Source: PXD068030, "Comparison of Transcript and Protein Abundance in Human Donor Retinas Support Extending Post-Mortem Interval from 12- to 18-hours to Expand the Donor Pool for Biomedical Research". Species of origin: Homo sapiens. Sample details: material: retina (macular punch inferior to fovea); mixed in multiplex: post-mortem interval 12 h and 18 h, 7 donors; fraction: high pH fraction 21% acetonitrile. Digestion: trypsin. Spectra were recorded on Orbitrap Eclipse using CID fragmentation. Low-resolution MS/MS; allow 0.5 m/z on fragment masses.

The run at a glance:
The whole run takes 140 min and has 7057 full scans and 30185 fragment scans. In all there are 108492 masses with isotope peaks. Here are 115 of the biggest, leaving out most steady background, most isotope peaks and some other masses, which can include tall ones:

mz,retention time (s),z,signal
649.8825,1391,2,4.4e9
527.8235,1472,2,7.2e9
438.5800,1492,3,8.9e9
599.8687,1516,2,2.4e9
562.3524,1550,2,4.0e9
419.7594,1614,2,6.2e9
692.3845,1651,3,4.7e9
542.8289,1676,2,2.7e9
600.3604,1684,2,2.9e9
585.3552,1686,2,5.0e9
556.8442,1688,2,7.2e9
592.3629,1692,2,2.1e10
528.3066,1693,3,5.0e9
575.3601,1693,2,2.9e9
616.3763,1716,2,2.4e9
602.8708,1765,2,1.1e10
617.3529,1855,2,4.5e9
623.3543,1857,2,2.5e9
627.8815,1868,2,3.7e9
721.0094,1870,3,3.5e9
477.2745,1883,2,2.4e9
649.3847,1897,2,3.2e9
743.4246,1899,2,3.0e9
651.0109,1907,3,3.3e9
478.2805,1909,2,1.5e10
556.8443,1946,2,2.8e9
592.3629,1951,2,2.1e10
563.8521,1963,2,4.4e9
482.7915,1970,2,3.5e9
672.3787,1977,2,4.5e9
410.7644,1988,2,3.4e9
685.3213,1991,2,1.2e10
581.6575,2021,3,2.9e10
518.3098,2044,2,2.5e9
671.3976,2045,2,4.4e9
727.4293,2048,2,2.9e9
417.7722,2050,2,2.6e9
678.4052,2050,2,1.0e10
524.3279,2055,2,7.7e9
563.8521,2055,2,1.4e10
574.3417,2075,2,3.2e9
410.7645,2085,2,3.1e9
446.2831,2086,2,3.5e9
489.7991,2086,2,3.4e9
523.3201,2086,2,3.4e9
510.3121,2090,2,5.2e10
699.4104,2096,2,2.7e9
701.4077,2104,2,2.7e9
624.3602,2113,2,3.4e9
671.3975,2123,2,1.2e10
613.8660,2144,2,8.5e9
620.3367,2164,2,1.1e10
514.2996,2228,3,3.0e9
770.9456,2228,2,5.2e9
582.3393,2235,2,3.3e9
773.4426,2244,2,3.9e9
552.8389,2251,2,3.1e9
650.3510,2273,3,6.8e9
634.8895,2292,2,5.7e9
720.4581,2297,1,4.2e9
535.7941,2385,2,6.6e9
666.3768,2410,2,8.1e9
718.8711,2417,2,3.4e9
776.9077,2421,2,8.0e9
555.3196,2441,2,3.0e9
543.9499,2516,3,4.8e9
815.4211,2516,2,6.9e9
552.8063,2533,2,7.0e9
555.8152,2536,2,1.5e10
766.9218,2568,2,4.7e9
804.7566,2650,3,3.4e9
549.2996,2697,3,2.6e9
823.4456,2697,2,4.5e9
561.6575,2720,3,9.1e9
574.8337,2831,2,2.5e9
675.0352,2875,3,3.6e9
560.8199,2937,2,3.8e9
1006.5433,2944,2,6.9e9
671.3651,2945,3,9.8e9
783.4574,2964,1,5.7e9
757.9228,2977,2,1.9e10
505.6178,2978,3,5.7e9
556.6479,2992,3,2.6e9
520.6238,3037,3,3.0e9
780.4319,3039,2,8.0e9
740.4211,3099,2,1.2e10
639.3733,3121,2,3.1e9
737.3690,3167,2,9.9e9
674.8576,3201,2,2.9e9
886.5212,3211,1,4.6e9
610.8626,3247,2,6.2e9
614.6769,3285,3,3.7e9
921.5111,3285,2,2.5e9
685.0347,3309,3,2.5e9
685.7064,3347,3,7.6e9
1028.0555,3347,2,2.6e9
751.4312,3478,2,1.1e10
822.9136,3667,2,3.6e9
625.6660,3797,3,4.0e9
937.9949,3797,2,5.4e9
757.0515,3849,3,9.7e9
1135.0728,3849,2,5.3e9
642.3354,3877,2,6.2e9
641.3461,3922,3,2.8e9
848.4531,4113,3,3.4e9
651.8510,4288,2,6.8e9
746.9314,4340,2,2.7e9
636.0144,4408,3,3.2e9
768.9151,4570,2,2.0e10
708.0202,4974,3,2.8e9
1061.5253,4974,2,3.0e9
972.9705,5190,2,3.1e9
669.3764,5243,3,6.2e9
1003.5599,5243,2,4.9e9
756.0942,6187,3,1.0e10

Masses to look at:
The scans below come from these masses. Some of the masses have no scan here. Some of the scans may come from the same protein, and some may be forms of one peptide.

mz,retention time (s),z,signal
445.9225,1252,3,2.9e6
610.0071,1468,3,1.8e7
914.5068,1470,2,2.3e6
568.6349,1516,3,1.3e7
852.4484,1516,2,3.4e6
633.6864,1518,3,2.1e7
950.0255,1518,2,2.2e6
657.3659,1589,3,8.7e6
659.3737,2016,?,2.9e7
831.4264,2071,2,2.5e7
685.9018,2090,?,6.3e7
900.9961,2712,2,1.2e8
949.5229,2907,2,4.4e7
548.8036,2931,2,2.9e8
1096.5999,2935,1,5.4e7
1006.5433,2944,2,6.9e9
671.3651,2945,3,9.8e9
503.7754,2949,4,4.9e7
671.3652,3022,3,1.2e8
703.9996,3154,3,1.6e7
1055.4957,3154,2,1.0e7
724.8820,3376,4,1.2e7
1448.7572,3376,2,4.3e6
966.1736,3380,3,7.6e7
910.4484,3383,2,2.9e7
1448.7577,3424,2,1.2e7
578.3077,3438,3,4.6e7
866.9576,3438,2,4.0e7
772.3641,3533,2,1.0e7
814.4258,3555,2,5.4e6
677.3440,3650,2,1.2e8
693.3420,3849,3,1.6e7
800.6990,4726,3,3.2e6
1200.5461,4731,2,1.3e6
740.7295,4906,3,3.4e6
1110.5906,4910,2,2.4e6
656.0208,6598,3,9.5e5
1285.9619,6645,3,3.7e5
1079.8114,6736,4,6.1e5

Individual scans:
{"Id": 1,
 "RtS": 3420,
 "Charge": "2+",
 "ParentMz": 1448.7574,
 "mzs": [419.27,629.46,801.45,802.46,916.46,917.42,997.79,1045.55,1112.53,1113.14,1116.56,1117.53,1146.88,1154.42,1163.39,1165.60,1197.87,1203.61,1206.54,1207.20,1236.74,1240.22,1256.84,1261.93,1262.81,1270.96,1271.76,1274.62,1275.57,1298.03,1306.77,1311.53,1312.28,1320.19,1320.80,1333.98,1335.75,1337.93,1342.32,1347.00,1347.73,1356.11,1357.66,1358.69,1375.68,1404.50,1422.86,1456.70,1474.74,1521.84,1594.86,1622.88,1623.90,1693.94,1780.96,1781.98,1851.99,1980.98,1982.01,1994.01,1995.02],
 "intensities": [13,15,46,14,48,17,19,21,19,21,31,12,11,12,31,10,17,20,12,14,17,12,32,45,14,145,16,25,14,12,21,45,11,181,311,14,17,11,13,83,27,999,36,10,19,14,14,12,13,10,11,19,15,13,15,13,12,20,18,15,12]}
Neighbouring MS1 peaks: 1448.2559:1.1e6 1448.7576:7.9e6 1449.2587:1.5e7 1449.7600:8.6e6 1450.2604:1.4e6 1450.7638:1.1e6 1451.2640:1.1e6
Fragment ions:
1356.11: b21(2+)
1320.19: b20(2+)
1270.96: b19(2+)
1347.00: b21-H2O(2+)
916.46: b6
801.45: b5
1357.66: b11-H2O
1116.56: b8
1163.39: b17(2+)
1347.73: a11
1274.62: b10
1045.55: b7
1203.61: b9
1375.68: b11
917.42: b6 iso1
1335.75: y10
1275.57: b10 iso1
1474.74: b12
1117.53: b8 iso1
ID: (tmtpro)-NPLGDDEASATVSK(tmtpro)TETSQVAPA (confidence 0.99)
From: Rhodopsin (RHO, P08100)

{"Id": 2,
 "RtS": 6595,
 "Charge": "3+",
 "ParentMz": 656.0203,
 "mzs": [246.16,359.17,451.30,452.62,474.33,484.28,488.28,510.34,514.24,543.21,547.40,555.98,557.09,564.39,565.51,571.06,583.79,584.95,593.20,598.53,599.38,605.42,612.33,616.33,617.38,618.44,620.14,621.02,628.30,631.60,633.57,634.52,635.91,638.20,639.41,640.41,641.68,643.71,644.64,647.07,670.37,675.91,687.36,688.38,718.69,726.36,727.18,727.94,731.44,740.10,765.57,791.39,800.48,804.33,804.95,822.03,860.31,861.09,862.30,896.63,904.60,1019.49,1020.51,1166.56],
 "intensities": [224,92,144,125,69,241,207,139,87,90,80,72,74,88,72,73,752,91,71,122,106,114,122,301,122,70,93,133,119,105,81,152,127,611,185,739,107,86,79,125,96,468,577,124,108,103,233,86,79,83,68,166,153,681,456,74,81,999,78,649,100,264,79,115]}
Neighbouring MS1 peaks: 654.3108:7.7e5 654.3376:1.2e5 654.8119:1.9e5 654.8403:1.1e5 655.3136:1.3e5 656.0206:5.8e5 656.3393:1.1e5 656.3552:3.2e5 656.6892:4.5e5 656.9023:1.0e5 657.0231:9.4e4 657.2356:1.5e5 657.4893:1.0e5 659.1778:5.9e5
Fragment ions:
861.09: b12(2+)
583.79: b7(2+)
640.41: b8(2+)
804.33: b11(2+)
896.63: b13(2+)
687.36: y6
675.91: b9(2+)
616.33: y5
1019.49: b6
246.16: y2
488.28: y4
791.39: b4
800.48: y7
688.38: y6 iso1
617.38: y5 iso1
1166.56: b7
904.60: b5
670.37: y6-NH3
359.17: y3
740.10: b10(2+)
547.40: b2
1020.51: b6 iso1
474.33: y8(2+)
ID: (tmtpro)-LEDEIDFLAQELAR (confidence 0.99)
From: Neural proliferation differentiation and control protein 1 (NPDC1, Q9NQX5)

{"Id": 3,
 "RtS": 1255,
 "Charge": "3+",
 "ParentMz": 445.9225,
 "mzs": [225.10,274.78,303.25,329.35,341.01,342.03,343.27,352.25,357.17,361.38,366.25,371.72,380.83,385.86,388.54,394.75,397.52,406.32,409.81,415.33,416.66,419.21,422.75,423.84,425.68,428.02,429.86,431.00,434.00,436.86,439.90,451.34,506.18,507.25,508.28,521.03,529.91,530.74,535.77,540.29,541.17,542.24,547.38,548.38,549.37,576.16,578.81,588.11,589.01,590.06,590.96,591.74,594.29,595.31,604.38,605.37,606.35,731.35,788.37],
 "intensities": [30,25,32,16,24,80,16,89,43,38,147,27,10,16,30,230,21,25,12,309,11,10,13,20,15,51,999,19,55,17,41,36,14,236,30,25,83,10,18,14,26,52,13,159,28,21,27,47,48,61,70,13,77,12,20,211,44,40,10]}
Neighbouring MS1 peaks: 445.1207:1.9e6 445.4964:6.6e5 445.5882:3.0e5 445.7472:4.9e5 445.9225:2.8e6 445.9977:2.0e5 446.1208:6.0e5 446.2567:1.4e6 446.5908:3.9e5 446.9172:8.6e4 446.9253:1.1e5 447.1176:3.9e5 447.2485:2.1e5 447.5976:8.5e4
Fragment ions:
415.33: y5(2+)
507.25: b2
394.75: b5(2+)
605.37: y3
548.38: y2
366.25: b4(2+)
594.29: b3
606.35: y3 iso1
731.35: b4
451.34: y1
508.28: b2 iso1
549.37: y2 iso1
371.72: y4(2+)
595.31: b3 iso1
ID: (tmtpro)-SDSHGPK(tmtpro) (confidence 0.99)
From: Cytoskeleton-associated protein 4 (CKAP4, Q07065)

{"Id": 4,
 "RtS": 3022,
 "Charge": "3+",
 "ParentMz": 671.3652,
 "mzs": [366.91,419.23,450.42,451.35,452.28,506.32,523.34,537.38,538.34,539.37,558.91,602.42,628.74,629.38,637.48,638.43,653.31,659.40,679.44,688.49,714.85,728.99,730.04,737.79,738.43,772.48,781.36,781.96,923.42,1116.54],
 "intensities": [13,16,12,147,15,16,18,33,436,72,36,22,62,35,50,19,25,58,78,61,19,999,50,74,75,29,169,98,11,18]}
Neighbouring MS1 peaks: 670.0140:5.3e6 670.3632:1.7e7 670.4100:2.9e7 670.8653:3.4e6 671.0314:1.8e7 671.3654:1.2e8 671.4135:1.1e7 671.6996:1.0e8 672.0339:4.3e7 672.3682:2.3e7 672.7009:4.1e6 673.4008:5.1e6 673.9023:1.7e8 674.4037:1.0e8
Fragment ions:
728.99: b12-H2O(2+)
538.34: y2
781.36: b13(2+)
451.35: y1
679.44: b11-H2O(2+)
738.43: y4
737.79: b12(2+)
539.37: y2 iso1
628.74: b10-H2O(2+)
688.49: b11(2+)
637.48: y3
558.91: b8(2+)
629.38: b3
772.48: b13-H2O(2+)
602.42: b9(2+)
638.43: y3 iso1
1116.54: b8
419.23: b1
452.28: y1 iso1
ID: (tmtpro)-NPLGDDEASATVSK(tmtpro) (confidence 0.99)
From: Rhodopsin (RHO, P08100)

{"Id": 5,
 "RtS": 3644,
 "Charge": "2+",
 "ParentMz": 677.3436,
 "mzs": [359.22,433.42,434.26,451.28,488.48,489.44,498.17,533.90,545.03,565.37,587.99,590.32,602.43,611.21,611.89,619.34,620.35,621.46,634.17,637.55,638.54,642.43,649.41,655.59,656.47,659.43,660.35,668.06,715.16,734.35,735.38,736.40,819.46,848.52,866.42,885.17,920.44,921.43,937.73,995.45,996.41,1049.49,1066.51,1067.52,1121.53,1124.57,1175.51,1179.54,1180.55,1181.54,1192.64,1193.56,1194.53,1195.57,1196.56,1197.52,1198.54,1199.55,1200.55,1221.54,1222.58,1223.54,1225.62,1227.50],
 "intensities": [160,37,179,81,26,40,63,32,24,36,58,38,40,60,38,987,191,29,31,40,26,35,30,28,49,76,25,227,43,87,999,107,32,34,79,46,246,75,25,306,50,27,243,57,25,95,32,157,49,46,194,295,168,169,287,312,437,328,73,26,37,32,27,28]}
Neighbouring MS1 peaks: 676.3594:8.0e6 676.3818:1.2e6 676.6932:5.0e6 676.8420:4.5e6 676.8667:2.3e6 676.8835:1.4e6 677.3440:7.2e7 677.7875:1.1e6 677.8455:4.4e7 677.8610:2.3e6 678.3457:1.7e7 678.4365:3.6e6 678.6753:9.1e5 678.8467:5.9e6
Fragment ions:
735.38: b3
619.34: y5
995.45: b5
920.44: y7
1066.51: b6
620.35: b2
434.26: b1
359.22: y3
1179.54: b7
736.40: b3 iso1
734.35: y6
866.42: b4
921.43: y7 iso1
1067.52: b6 iso1
996.41: b5 iso1
1180.55: b7 iso1
621.46: b2 iso1
ID: (tmtpro)-EWDMEALR (confidence 0.99)
From: Cytoskeleton-associated protein 4 (CKAP4, Q07065)

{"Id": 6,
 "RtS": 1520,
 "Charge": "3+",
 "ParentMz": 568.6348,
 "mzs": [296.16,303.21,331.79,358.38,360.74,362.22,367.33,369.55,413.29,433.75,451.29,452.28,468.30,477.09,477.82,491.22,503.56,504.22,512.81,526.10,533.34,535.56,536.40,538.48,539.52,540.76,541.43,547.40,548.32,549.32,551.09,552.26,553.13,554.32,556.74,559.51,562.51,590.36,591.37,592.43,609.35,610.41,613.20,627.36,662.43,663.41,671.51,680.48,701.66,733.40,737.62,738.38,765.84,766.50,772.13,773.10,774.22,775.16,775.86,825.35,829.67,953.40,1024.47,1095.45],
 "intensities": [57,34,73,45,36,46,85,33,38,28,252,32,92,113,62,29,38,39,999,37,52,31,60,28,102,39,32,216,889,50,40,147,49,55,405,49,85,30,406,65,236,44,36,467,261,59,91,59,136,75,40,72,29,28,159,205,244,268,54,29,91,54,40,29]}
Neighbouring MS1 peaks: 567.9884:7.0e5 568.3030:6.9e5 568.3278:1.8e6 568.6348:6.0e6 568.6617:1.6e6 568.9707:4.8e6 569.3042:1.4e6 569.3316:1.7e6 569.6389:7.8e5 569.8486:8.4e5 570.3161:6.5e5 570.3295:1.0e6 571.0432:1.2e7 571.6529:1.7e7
Fragment ions:
512.81: b7(2+)
548.32: b8(2+)
627.36: b10(2+)
591.37: y3-H2O
662.43: y4-H2O
451.29: y1
609.35: y3
552.26: y2
477.09: b6(2+)
539.52: b8-H2O(2+)
468.30: b6-H2O(2+)
367.33: y5-H2O(2+)
738.38: b4
680.48: y4
953.40: b6
553.13: y2 iso1
610.41: y3 iso1
1024.47: b7
413.29: b5(2+)
452.28: y1 iso1
825.35: b5
491.22: b2
1095.45: b8
ID: (tmtpro)-ADSC(cam)SQAAGTK(tmtpro) (confidence 0.99)
From: Splicing factor, arginine/serine-rich 19 (SCAF1, Q9H7N4)

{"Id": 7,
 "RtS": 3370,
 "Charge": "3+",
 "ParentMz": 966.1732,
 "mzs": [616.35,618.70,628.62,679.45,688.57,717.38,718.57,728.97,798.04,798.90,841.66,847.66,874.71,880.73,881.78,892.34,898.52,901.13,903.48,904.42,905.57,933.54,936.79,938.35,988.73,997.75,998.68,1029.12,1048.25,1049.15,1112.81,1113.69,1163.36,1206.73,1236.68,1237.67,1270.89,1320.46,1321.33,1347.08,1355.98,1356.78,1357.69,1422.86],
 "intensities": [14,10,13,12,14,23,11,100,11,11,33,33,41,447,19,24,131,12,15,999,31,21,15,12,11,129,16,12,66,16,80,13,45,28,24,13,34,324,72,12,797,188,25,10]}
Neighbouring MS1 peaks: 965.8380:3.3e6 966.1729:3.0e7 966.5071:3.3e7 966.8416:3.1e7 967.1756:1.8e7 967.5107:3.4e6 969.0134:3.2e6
The same neutral mass as scan 1, at another charge. Shared peaks include that scan's b17(2+), b19(2+), b20(2+) and b21(2+).
Fragment ions:
1355.98: b21(2+)
1320.46: b20(2+)
898.52: b6-H2O
997.75: b14(2+)
728.97: b12-H2O(2+)
1112.81: b16(2+)
1048.25: b15(2+)
1163.36: b17(2+)
1270.89: b19(2+)
847.66: y14(2+)
1206.73: b18(2+)
ID: (tmtpro)-NPLGDDEASATVSK(tmtpro)TETSQVAPA (confidence 0.90)
From: Rhodopsin (RHO, P08100)

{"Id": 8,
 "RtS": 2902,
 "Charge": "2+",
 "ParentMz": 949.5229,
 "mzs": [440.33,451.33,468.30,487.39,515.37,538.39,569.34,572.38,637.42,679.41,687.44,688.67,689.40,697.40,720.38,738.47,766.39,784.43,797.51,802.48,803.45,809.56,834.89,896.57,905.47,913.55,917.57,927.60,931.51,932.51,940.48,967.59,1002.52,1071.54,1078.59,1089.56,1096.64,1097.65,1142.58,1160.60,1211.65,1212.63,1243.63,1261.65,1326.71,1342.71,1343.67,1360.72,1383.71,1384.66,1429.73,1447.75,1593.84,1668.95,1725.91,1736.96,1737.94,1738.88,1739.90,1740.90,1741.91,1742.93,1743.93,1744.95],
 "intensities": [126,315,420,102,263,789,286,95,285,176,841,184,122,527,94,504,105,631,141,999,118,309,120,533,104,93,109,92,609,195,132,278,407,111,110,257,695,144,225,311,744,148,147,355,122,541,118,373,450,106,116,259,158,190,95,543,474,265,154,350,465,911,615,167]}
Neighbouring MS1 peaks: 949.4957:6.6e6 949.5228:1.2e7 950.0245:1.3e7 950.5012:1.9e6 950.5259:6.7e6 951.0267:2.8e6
Against scan 4, this peptide measures about 114.04 Da lighter. Shared peaks include that scan's y1, y2, y3 and y4. Moved by the same mass: that scan's b3 to 515.37 (b2 here), b8 to 1002.52 (b7 here).
Fragment ions:
802.48: b5
687.44: b4
538.39: y2
1211.65: y9
1096.64: y8
784.43: b5-H2O
931.51: b6
1342.71: b11-H2O
896.57: y6
738.47: y4
1383.71: y11
1002.52: b7
1360.72: b11
1261.65: b10
451.33: y1
1160.60: b9
809.56: y5
637.42: y3
967.59: y7
515.37: b2
1447.75: b12
1089.56: b8
1142.58: b9-H2O
932.51: b6 iso1
1212.63: y9 iso1
1243.63: b10-H2O
1097.65: y8 iso1
940.48: precursor-H2O(2+)
1326.71: y10
803.45: b5 iso1
1343.67: b11-H2O iso1
1429.73: b12-H2O
1071.54: b8-H2O
1078.59: y8-H2O
1384.66: y11 iso1
487.39: a2
572.38: b3
913.55: b6-H2O
ID: (tmtpro)-PLGDDEASATVSK(tmtpro) (confidence 0.99)
From: Rhodopsin (RHO, P08100)

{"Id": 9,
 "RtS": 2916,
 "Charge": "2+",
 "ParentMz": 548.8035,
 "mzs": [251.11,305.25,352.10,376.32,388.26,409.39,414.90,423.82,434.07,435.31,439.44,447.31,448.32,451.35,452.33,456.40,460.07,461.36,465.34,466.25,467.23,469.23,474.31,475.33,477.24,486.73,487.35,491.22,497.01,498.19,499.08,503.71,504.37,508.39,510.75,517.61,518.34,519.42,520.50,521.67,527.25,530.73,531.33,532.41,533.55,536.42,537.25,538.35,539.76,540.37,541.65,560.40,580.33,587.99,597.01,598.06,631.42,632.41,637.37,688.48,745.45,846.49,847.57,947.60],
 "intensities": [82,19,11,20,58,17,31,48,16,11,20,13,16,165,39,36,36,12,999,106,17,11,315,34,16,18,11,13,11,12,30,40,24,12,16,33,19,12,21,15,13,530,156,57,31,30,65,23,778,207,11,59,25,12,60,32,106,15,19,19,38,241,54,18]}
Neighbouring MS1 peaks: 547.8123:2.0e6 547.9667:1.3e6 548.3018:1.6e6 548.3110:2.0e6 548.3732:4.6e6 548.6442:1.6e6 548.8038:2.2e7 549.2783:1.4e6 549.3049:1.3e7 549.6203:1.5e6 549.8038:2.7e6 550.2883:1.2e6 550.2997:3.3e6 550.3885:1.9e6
Fragment ions:
539.76: precursor-H2O(2+)
846.49: b7
466.25: y5
631.42: b4
251.11: y2
537.25: y6
560.40: b3
847.57: b7 iso1
745.45: b6
538.35: y6 iso1
376.32: b1
467.23: y5 iso1
ID: (tmtpro)-AALAGGTTM (confidence 0.99)
From: Dihydropyrimidinase-related protein 3 (DPYSL3, Q14195) (or a close relative)

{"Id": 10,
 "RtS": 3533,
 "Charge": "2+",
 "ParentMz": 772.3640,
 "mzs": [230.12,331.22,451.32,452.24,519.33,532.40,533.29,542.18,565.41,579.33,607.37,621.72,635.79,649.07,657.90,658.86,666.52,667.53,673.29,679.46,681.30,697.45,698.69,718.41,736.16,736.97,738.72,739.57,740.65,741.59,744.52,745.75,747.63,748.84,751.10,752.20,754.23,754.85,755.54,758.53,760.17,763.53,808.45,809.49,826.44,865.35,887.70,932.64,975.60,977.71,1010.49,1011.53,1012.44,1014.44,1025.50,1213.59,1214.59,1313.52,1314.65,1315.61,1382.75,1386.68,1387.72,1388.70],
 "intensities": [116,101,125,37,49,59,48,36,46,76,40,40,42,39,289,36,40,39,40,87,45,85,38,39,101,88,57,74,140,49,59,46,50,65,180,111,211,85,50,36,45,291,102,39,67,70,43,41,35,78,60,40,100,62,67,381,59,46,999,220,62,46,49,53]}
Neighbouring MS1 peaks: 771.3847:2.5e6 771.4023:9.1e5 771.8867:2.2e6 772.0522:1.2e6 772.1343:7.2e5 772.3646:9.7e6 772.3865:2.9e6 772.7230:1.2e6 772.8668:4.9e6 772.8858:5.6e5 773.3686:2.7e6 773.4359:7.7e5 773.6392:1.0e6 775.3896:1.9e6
Fragment ions:
1314.65: b10
1213.59: b9
763.53: precursor-H2O(2+)
1315.61: b10 iso1
230.12: y2
808.45: b5
331.22: y3
736.16: y7
1012.44: y9
679.46: b4
865.35: y8
1025.50: b7
532.40: b3
1214.59: b9 iso1
519.33: y5
809.49: b5 iso1
ID: (tmtpro)-GAVFEGC(cam)GMTPN (confidence 0.99)
From: Serine--tRNA ligase, mitochondrial (SARS2, Q9NP81)

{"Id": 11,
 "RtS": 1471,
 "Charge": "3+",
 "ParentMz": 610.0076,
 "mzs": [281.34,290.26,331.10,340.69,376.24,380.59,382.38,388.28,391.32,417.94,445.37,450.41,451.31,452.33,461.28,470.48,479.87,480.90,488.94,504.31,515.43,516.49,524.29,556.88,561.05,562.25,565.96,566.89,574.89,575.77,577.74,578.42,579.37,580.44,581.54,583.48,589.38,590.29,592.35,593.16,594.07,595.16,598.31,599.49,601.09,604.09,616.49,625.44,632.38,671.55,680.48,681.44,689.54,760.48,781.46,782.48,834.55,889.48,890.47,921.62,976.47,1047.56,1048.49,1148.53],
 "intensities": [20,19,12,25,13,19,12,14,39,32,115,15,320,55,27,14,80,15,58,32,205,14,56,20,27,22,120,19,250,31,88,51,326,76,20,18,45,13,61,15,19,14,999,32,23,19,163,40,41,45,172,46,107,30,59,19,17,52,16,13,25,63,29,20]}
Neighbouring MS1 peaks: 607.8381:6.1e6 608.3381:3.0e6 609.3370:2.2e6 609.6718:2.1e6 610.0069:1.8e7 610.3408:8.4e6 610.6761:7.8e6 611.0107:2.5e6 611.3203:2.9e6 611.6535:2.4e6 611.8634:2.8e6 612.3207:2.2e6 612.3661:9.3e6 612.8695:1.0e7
Fragment ions:
579.37: y2
451.31: y1
574.89: b8(2+)
515.43: b7-H2O(2+)
680.48: y3
616.49: b9-H2O(2+)
565.96: b8-H2O(2+)
445.37: b5(2+)
689.54: b10(2+)
479.87: b6-H2O(2+)
580.44: y2 iso1
1047.56: b7
781.46: y4
488.94: b6(2+)
524.29: b7(2+)
452.33: y1 iso1
889.48: b5
681.44: y3 iso1
632.38: b3
625.44: b9(2+)
391.32: y4(2+)
504.31: b2
760.48: b4
1048.49: b7 iso1
461.28: y6-H2O(2+)
340.69: y3(2+)
976.47: b6
782.48: y4 iso1
890.47: b5 iso1
ID: (tmtpro)-AQQQESATTQK(tmtpro) (confidence 0.99)
From: Rhodopsin (RHO, P08100) (or a close relative)

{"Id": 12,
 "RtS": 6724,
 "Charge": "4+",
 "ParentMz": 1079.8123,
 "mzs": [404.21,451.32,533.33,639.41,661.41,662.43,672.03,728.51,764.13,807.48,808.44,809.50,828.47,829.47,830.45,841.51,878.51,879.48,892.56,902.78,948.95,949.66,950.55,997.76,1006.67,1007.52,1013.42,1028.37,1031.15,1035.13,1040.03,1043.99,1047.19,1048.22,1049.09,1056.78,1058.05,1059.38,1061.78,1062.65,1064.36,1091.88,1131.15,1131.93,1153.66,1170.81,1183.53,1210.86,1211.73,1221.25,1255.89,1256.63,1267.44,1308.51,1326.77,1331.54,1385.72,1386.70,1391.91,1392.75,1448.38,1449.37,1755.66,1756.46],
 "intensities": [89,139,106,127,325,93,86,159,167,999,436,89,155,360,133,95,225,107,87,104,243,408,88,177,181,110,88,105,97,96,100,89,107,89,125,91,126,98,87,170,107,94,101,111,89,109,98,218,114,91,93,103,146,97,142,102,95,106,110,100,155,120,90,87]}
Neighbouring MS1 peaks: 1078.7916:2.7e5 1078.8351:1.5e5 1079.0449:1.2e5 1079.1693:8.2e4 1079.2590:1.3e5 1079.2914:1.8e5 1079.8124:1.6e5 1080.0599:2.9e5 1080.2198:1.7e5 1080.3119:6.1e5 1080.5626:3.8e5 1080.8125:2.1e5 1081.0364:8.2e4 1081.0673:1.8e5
Fragment ions:
807.48: y5
808.44: y5 iso1
829.47: b5
661.41: b3
878.51: y6
1210.86: y21(2+)
1006.67: b16(2+)
1448.38: b25(2+)
1267.44: y22(2+)
451.32: y1
830.45: b5 iso1
639.41: y3
1391.91: b24(2+)
879.48: y6 iso1
533.33: b2
1386.70: y24-H2O(2+)
1331.54: y23(2+)
1308.51: y10
1091.88: b18(2+)
662.43: b3 iso1
1755.66: b31(2+)
404.21: y5(2+)
1013.42: b7
ID: (tmtpro)-DIQPAPSAEELAEQLDLGEEASALLLEDGEAPASTK(tmtpro) (confidence 0.90)
From: E3 ubiquitin-protein ligase HECW1 (HECW1, Q76N89)

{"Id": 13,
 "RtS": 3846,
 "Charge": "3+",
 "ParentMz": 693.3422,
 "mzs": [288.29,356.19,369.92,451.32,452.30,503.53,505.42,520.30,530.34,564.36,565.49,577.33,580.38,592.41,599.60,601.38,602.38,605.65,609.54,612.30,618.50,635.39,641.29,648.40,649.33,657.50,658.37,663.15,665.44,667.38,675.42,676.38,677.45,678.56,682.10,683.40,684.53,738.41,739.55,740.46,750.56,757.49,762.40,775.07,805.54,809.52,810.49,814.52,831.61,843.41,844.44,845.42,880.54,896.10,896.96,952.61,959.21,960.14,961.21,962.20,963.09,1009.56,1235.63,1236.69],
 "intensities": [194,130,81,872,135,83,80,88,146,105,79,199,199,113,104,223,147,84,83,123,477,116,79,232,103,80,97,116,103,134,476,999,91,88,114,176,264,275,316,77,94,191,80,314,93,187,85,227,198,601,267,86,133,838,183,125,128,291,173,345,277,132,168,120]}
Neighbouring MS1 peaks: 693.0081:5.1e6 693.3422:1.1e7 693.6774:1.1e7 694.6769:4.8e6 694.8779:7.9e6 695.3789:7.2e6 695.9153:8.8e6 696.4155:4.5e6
Fragment ions:
896.10: b13(2+)
843.41: b4
618.50: y11(2+)
739.55: b10(2+)
775.07: b11(2+)
738.41: y6
844.44: b4 iso1
601.38: y5
831.61: b12(2+)
288.29: y2
809.52: y7
683.40: b3
1235.63: y11
530.34: y4
880.54: y8
1009.56: y9
952.61: b14(2+)
612.30: b2
1236.69: y11 iso1
635.39: b8(2+)
810.49: y7 iso1
369.92: y6(2+)
505.42: y9(2+)
ID: (tmtpro)-FC(cam)AC(cam)PEEAAHALELR (confidence 0.99)
From: Serine--tRNA ligase, mitochondrial (SARS2, Q9NP81)

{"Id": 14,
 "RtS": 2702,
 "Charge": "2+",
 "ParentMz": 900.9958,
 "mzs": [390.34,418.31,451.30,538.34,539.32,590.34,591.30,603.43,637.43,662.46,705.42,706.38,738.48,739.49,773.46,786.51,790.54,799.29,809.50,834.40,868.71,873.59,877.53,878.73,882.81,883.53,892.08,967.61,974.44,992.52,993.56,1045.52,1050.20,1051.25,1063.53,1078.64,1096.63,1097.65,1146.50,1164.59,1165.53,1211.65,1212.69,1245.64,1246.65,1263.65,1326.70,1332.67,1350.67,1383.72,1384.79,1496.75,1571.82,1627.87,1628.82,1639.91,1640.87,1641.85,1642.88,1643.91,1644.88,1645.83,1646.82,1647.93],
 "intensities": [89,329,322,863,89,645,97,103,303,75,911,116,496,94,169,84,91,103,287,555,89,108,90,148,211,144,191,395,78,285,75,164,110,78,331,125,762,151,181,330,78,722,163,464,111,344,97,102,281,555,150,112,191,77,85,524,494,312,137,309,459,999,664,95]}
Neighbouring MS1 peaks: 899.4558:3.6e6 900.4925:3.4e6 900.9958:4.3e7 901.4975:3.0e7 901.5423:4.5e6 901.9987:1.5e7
Against scan 8, the neutral mass is about 97.05 Da lighter. Shared peaks include that scan's y3, y4, y5, y7, y8, y9, y10 and y11. Shifted by that mass: that scan's b2 to 418.31 (b1 here), b4 to 590.34 (b3 here), b5 to 705.42 (b4 here), b6 to 834.40 (b5 here), b8 to 992.52 (b7 here).
Fragment ions:
705.42: b4
538.34: y2
1096.63: y8
1211.65: y9
590.34: b3
834.40: b5
1383.72: y11
738.48: y4
1245.64: b10-H2O
967.61: y7
1263.65: b10
1063.53: b8
1164.59: b9
418.31: b1
451.30: y1
637.43: y3
809.50: y5
992.52: b7
1350.67: b11
892.08: precursor-H2O(2+)
1146.50: b9-H2O
1045.52: b8-H2O
1212.69: y9 iso1
1097.65: y8 iso1
1384.79: y11 iso1
1078.64: y8-H2O
706.38: b4 iso1
1246.65: b10-H2O iso1
1332.67: b11-H2O
591.30: b3 iso1
1326.70: y10
739.49: y4 iso1
539.32: y2 iso1
390.34: a1
974.44: b7-H2O
1165.53: b9 iso1
993.56: b7 iso1
ID: (tmtpro)-LGDDEASATVSK(tmtpro) (confidence 0.99)
From: Rhodopsin (RHO, P08100)

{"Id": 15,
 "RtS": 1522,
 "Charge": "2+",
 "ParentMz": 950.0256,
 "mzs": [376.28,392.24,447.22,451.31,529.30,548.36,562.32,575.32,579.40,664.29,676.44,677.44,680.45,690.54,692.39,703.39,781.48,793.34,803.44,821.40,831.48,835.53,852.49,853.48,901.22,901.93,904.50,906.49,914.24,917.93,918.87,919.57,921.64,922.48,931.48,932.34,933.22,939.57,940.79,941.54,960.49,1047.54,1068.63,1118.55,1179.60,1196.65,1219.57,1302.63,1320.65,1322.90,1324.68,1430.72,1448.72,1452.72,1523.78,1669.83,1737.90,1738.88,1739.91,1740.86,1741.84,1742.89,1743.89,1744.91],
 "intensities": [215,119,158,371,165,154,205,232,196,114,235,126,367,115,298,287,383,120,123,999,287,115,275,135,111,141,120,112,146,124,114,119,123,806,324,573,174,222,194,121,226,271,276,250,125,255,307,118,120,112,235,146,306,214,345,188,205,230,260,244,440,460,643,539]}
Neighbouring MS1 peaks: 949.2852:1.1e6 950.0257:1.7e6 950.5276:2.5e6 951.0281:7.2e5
Relative to scan 11, the neutral mass is about 71.04 Da heavier. Recurring here: that scan's y1, y2, y3 and y4. Shifted by that mass: that scan's b2 to 575.32 (b3 here), b3 to 703.39 (b4 here), b4 to 831.48 (b5 here), b5 to 960.49 (b6 here), b6 to 1047.54 (b7 here).
Fragment ions:
922.48: y6-NH3
781.48: y4
451.31: y1
680.45: y3
1523.78: y11
1219.57: b9
1448.72: b11
703.39: b4
831.48: b5
1068.63: y7
852.49: y5
1047.54: b7
1196.65: y8
1118.55: b8
1324.68: y9
575.32: b3
960.49: b6
939.57: y6
376.28: b1
1452.72: y10
562.32: y2-NH3
579.40: y2
447.22: b2
1430.72: b11-H2O
853.48: y5 iso1
1179.60: y8-NH3
803.44: a5
1320.65: b10
1302.63: b10-H2O
835.53: y5-NH3
ID: (tmtpro)-AAQQQESATTQK(tmtpro) (confidence 0.99)
From: Rhodopsin (RHO, P08100) (or a close relative)

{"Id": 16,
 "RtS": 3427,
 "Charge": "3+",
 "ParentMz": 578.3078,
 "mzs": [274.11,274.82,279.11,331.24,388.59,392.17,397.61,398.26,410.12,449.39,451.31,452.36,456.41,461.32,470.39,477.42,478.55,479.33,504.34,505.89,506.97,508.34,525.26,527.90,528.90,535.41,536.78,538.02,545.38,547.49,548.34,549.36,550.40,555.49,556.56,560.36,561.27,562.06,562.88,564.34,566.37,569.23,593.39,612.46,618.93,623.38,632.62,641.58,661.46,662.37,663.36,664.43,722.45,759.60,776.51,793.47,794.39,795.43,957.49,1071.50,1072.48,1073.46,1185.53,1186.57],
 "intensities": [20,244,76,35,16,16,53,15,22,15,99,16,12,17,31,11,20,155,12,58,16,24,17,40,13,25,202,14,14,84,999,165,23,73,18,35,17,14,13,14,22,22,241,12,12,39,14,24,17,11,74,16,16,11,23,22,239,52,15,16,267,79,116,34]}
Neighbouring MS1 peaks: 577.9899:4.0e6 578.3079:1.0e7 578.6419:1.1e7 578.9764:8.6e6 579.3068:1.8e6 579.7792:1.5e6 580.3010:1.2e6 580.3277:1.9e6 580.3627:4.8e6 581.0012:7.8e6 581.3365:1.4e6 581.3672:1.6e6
Fragment ions:
548.34: y2 or b3
1072.48: b7
274.82: y2(2+) or b3(2+)
593.39: b8(2+) or y7(2+)
794.39: b5
536.78: b7(2+)
479.33: b6(2+)
1185.53: b8 or y7
451.31: y1
1073.46: b7 iso1
663.36: b4
397.61: b5(2+)
795.43: b5 iso1
331.24: y3(2+)
776.51: y4
664.43: b4 iso1
452.36: y1 iso1
ID: (tmtpro)-GDADMYDLPK(tmtpro) (confidence 0.99)
From: Emerin (EMD, P50402)

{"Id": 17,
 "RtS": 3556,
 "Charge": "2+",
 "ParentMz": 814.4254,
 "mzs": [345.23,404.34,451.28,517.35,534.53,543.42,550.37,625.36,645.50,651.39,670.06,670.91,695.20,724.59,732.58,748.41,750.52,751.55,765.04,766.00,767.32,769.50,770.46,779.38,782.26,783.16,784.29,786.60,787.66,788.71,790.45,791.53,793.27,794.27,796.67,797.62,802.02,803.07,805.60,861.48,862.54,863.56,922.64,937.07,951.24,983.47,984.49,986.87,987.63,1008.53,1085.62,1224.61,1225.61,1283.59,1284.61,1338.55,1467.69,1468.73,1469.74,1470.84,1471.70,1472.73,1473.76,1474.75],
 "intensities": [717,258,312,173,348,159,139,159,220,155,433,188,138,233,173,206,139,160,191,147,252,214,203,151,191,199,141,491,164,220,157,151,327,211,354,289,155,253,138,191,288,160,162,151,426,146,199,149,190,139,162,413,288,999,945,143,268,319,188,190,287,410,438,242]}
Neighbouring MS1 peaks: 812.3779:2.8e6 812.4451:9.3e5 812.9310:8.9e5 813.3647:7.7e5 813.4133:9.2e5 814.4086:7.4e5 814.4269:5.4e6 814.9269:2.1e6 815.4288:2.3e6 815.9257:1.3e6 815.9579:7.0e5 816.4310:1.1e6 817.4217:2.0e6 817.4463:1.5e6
Fragment ions:
1283.59: b8
1284.61: b8 iso1
345.23: y3
1224.61: y10
1225.61: y10 iso1
404.34: b1
767.32: y6
645.50: b3
861.48: b5
732.58: b4
517.35: b2
983.47: y8
1008.53: b6
805.60: precursor-H2O(2+)
ID: (tmtpro)-VLQSEFC(cam)N(deam)AVR (confidence 0.99)
From: Protein lin-7 homolog C (LIN7C, Q9NUP9)

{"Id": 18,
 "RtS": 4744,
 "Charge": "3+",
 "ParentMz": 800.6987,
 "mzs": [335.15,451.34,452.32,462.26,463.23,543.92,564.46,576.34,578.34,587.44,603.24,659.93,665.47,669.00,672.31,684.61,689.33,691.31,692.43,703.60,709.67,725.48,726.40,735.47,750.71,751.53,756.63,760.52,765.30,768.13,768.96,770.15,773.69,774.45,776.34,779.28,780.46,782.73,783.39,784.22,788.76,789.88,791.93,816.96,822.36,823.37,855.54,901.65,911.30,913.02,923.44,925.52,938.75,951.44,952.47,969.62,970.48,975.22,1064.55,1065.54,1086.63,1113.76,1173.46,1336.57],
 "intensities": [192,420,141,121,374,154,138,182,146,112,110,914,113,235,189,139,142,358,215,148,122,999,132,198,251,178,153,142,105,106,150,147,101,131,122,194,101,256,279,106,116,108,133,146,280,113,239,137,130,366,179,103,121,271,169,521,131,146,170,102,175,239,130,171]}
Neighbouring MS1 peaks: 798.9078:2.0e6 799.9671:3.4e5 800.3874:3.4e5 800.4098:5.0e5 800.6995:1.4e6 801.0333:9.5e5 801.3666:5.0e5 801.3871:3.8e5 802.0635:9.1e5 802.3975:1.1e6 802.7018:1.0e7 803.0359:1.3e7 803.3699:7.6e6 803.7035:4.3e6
Fragment ions:
725.48: b9(2+)
659.93: b8-H2O(2+)
969.62: b13(2+)
463.23: y3
913.02: b12(2+)
691.31: y5
822.36: y6
951.44: y7
855.54: b11(2+)
1113.76: b15(2+)
669.00: b8(2+)
335.15: y2
576.34: y4
923.44: b5
1086.63: b6
1336.57: b8
1064.55: y8
952.47: y7 iso1
760.52: b4
1173.46: b7
823.37: y6 iso1
1065.54: y8 iso1
ID: (tmtpro)-EDPNYYSYLEMDLQC(cam)R (confidence 0.99)
From: Plexin-B2 (PLXNB2, O15031)

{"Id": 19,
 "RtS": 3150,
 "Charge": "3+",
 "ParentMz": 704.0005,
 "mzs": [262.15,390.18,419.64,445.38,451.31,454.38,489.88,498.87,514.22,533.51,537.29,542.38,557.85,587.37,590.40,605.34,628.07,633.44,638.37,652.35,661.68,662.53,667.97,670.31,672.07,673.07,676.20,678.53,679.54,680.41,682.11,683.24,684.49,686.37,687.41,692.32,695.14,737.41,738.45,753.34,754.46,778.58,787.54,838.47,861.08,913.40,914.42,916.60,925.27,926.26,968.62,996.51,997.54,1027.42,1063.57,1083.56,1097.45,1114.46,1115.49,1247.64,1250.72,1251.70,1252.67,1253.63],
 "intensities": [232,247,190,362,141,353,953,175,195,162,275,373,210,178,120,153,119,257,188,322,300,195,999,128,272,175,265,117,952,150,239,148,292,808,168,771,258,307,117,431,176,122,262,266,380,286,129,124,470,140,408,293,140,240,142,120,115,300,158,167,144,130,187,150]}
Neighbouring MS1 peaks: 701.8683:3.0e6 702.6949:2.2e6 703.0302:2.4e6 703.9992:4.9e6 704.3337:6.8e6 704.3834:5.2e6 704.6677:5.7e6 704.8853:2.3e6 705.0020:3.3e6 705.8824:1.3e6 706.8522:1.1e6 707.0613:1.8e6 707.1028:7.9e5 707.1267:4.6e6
Fragment ions:
679.54: b10(2+)
925.27: b14(2+)
753.34: y6
968.62: b15(2+)
861.08: b13(2+)
542.38: b8(2+)
652.35: y5
737.41: b4
1114.46: y9
996.51: b7
913.40: y7
537.29: y4
838.47: b5
787.54: b12(2+)
390.18: y3
1027.42: y8
262.15: y2
557.85: y9(2+)
514.22: y8(2+)
638.37: b3
754.46: y6 iso1
533.51: b8-H2O(2+)
1115.49: y9 iso1
997.54: b7 iso1
914.42: y7 iso1
670.31: b10-H2O(2+)
778.58: b12-H2O(2+)
590.40: b9-H2O(2+)
1083.56: b8
738.45: b4 iso1
1097.45: y9-NH3
ID: (tmtpro)-FGEVTSASNC(cam)TDFQSR (confidence 0.99)
From: Serine--tRNA ligase, mitochondrial (SARS2, Q9NP81)

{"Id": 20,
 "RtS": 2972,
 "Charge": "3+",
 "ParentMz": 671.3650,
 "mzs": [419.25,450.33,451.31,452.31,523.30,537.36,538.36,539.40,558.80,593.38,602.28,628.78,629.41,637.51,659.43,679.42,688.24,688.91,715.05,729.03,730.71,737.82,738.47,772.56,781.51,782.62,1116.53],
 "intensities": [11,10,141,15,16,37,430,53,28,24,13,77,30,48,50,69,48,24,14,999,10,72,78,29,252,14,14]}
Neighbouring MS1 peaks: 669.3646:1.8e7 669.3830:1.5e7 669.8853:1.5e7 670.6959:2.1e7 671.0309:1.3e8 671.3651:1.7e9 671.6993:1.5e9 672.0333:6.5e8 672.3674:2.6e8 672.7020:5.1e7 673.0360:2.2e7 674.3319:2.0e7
Same precursor as scan 4. Recurring here: that scan's b8(2+), b11(2+), b12(2+), b13(2+), y1, y2, y3 and y4.
Fragment ions:
729.03: b12-H2O(2+)
538.36: y2
781.51: b13(2+)
451.31: y1
738.47: y4
628.78: b10-H2O(2+)
737.82: b12(2+)
679.42: b11-H2O(2+)
539.40: y2 iso1
637.51: y3
688.24: b11(2+)
629.41: b3
772.56: b13-H2O(2+)
558.80: b8(2+)
593.38: b9-H2O(2+)
452.31: y1 iso1
1116.53: b8
419.25: b1
ID: (tmtpro)-NPLGDDEASATVSK(tmtpro) (confidence 0.99)
From: Rhodopsin (RHO, P08100)

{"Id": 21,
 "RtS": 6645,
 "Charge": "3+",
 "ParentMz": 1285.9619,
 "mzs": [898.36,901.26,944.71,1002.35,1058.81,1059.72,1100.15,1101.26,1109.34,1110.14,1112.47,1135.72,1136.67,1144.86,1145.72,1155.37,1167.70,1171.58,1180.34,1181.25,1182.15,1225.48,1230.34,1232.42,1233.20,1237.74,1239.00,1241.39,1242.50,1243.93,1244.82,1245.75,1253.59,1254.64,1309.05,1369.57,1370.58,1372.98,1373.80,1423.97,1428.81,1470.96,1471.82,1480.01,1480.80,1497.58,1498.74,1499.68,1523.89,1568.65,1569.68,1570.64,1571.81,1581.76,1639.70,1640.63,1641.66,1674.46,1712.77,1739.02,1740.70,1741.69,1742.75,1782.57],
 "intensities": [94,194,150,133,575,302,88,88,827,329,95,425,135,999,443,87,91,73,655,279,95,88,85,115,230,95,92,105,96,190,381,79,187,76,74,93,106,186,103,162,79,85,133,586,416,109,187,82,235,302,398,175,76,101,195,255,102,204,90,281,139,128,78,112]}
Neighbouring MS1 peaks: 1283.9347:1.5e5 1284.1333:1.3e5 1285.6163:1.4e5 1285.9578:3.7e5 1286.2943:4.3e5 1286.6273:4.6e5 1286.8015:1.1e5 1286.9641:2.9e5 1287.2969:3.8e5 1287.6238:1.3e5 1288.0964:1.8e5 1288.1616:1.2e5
Fragment ions:
1144.86: b15(2+)
1109.34: b14(2+)
1180.34: b16(2+)
1480.01: b21(2+)
1058.81: b13(2+)
1135.72: b15-H2O(2+)
1568.65: y13
1639.70: y14
901.26: b10(2+)
1372.98: b19(2+)
944.71: b11(2+)
1740.70: y15
1002.35: b12(2+)
1741.69: y15 iso1
1497.58: y12
1241.39: y10
1242.50: y10 iso1
1112.47: y9
898.36: y7
1369.57: y11
1100.15: b14-H2O(2+)
1470.96: b21-H2O(2+)
ID: (tmtpro)-EALK(tmtpro)DEYDDLSDLTAAQQETLSDWESQF (confidence 0.90)
From: Membrane-associated progesterone receptor component 1 (PGRMC1, O00264)

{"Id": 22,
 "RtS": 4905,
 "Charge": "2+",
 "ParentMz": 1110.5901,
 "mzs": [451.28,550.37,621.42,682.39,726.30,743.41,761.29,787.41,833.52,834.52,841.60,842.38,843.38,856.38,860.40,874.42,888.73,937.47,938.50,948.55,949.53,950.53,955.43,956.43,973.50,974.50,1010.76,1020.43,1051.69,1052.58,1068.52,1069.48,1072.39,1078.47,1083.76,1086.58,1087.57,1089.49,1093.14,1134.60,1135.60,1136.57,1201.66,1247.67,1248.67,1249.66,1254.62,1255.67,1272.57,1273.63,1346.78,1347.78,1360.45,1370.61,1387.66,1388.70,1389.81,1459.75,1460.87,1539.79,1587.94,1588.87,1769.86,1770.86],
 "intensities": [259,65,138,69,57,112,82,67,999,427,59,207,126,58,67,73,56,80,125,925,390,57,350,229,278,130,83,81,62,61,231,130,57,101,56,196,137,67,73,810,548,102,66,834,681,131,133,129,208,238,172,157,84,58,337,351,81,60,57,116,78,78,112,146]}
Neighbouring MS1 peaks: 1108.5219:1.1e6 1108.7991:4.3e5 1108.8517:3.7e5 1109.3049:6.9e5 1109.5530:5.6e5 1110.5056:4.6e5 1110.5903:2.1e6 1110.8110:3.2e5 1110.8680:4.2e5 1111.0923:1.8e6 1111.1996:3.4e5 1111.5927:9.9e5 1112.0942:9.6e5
Fragment ions:
833.52: y5
948.55: y6
1247.67: y8
1134.60: y7
1248.67: y8 iso1
1135.60: y7 iso1
834.52: y5 iso1
949.53: y6 iso1
1388.70: b13 iso1
955.43: b10-H2O
1387.66: b13
973.50: b10
451.28: y1
1068.52: b11-H2O
956.43: b10-H2O iso1
1272.57: b12
1086.58: b11
1346.78: y9
1347.78: y9 iso1
1770.86: b17 iso1
621.42: y3
1087.57: b11 iso1
1254.62: b12-H2O
974.50: b10 iso1
1069.48: b11-H2O iso1
1255.67: b12-H2O iso1
1769.86: b17
743.41: b8-H2O
1010.76: y16(2+)
761.29: b8
874.42: b9
550.37: y2
1459.75: y10
1370.61: b13-NH3
856.38: b9-H2O
1460.87: y10 iso1
ID: ISVGSDSDLVIWDPDAVK(tmtpro) (confidence 0.99)
From: Dihydropyrimidinase-related protein 3 (DPYSL3, Q14195)

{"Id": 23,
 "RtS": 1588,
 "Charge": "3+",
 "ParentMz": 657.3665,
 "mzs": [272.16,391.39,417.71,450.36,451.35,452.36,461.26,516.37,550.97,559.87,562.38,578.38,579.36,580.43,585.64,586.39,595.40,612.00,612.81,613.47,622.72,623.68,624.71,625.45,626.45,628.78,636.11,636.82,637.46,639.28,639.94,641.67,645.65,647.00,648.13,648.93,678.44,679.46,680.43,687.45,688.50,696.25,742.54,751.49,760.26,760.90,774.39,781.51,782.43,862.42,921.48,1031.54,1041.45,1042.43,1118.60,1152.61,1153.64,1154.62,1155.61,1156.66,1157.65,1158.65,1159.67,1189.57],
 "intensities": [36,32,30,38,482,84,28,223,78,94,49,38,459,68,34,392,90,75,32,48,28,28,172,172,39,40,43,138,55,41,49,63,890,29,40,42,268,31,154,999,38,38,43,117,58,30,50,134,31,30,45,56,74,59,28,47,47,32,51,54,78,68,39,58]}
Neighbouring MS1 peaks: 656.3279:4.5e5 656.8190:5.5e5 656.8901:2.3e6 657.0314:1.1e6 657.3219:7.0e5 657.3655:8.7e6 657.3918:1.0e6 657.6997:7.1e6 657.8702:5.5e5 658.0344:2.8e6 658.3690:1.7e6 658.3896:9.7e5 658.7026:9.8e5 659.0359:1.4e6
Relative to scan 15, this peptide measures about 71.04 Da heavier. Shared peaks include scan 15's y1, y2, y3 and y4. Moved by the same mass: that scan's b4 to 774.39 (b5 here), b6 to 1031.54 (b7 here), b7 to 1118.60 (b8 here), b8 to 1189.57 (b9 here).
Fragment ions:
687.45: b11-H2O(2+)
645.65: b10(2+)
451.35: y1
579.36: y2
586.39: b9-H2O(2+)
516.37: b7(2+)
680.43: y3
636.82: b10-H2O(2+)
781.51: y4
751.49: b12-H2O(2+)
559.87: b8(2+)
595.40: b9(2+)
452.36: y1 iso1
580.43: y2 iso1
1189.57: b9
1031.54: b7
774.39: b5
562.38: y2-NH3
782.43: y4 iso1
1118.60: b8
ID: (tmtpro)-AAAQQQESATTQK(tmtpro) (confidence 0.99)
From: Rhodopsin (RHO, P08100)

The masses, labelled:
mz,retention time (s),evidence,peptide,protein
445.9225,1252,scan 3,(tmtpro)-SDSHGPK(tmtpro),CKAP4
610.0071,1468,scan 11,(tmtpro)-AQQQESATTQK(tmtpro),RHO (or a close relative)
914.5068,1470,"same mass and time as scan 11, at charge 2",(tmtpro)-AQQQESATTQK(tmtpro),RHO (or a close relative)
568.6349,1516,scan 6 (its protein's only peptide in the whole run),(tmtpro)-ADSC(cam)SQAAGTK(tmtpro),SCAF1 (rests on one peptide)
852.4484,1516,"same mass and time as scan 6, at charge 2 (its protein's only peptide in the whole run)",(tmtpro)-ADSC(cam)SQAAGTK(tmtpro),SCAF1 (rests on one peptide)
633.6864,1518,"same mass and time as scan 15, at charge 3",(tmtpro)-AAQQQESATTQK(tmtpro),RHO (or a close relative)
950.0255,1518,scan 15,(tmtpro)-AAQQQESATTQK(tmtpro),RHO (or a close relative)
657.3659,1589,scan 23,(tmtpro)-AAAQQQESATTQK(tmtpro),RHO
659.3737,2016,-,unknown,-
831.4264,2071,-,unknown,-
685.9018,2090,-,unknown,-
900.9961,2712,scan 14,(tmtpro)-LGDDEASATVSK(tmtpro),RHO
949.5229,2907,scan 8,(tmtpro)-PLGDDEASATVSK(tmtpro),RHO
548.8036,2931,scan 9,(tmtpro)-AALAGGTTM,DPYSL3 (or a close relative)
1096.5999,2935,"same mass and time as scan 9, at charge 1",(tmtpro)-AALAGGTTM,DPYSL3 (or a close relative)
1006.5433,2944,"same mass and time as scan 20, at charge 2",(tmtpro)-NPLGDDEASATVSK(tmtpro),RHO
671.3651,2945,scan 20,(tmtpro)-NPLGDDEASATVSK(tmtpro),RHO
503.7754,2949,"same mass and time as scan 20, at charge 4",(tmtpro)-NPLGDDEASATVSK(tmtpro),RHO
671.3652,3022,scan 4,(tmtpro)-NPLGDDEASATVSK(tmtpro),RHO
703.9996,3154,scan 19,(tmtpro)-FGEVTSASNC(cam)TDFQSR,SARS2
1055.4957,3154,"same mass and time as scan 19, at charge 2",(tmtpro)-FGEVTSASNC(cam)TDFQSR,SARS2
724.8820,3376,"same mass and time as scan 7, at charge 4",(tmtpro)-NPLGDDEASATVSK(tmtpro)TETSQVAPA,RHO
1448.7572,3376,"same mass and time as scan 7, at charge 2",(tmtpro)-NPLGDDEASATVSK(tmtpro)TETSQVAPA,RHO
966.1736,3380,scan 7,(tmtpro)-NPLGDDEASATVSK(tmtpro)TETSQVAPA,RHO
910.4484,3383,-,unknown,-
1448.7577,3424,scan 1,(tmtpro)-NPLGDDEASATVSK(tmtpro)TETSQVAPA,RHO
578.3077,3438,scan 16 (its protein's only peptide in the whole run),(tmtpro)-GDADMYDLPK(tmtpro),EMD (rests on one peptide)
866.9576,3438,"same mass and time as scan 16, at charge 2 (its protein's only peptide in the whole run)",(tmtpro)-GDADMYDLPK(tmtpro),EMD (rests on one peptide)
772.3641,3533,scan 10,(tmtpro)-GAVFEGC(cam)GMTPN,SARS2
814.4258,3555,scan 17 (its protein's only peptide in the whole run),(tmtpro)-VLQSEFC(cam)N(deam)AVR,LIN7C (rests on one peptide)
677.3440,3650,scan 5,(tmtpro)-EWDMEALR,CKAP4
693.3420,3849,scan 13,(tmtpro)-FC(cam)AC(cam)PEEAAHALELR,SARS2
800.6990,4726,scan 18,(tmtpro)-EDPNYYSYLEMDLQC(cam)R,PLXNB2
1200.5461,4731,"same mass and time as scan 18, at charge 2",(tmtpro)-EDPNYYSYLEMDLQC(cam)R,PLXNB2
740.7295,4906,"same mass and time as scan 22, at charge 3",ISVGSDSDLVIWDPDAVK(tmtpro),DPYSL3
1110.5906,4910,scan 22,ISVGSDSDLVIWDPDAVK(tmtpro),DPYSL3
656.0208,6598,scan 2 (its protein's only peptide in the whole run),(tmtpro)-LEDEIDFLAQELAR,NPDC1 (rests on one peptide)
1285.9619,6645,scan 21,(tmtpro)-EALK(tmtpro)DEYDDLSDLTAAQQETLSDWESQF,PGRMC1
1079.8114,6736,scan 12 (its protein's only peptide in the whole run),(tmtpro)-DIQPAPSAEELAEQLDLGEEASALLLEDGEAPASTK(tmtpro),HECW1 (rests on one peptide)

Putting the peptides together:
- Scans 1, 4, 7, 8, 11, 14, 15, 20 and 23: 7 peptides of Rhodopsin (RHO, P08100). These scans cover residues 233-245 and 326-348 of its 348 residues. 2 of the peptides could also come from a close relative.
- Scans 3 and 5: 2 peptides of Cytoskeleton-associated protein 4 (CKAP4, Q07065). These scans cover residues 304-311 and 382-388 of its 602 residues.
- Scans 9 and 22: 2 peptides of Dihydropyrimidinase-related protein 3 (DPYSL3, Q14195). These scans cover residues 95-103 and 401-418 of its 570 residues. 1 of the peptides could also come from a close relative.
- Scans 10, 13 and 19: 3 peptides of Serine--tRNA ligase, mitochondrial (SARS2, Q9NP81). These scans cover residues 63-77, 266-277 and 416-431 of its 518 residues.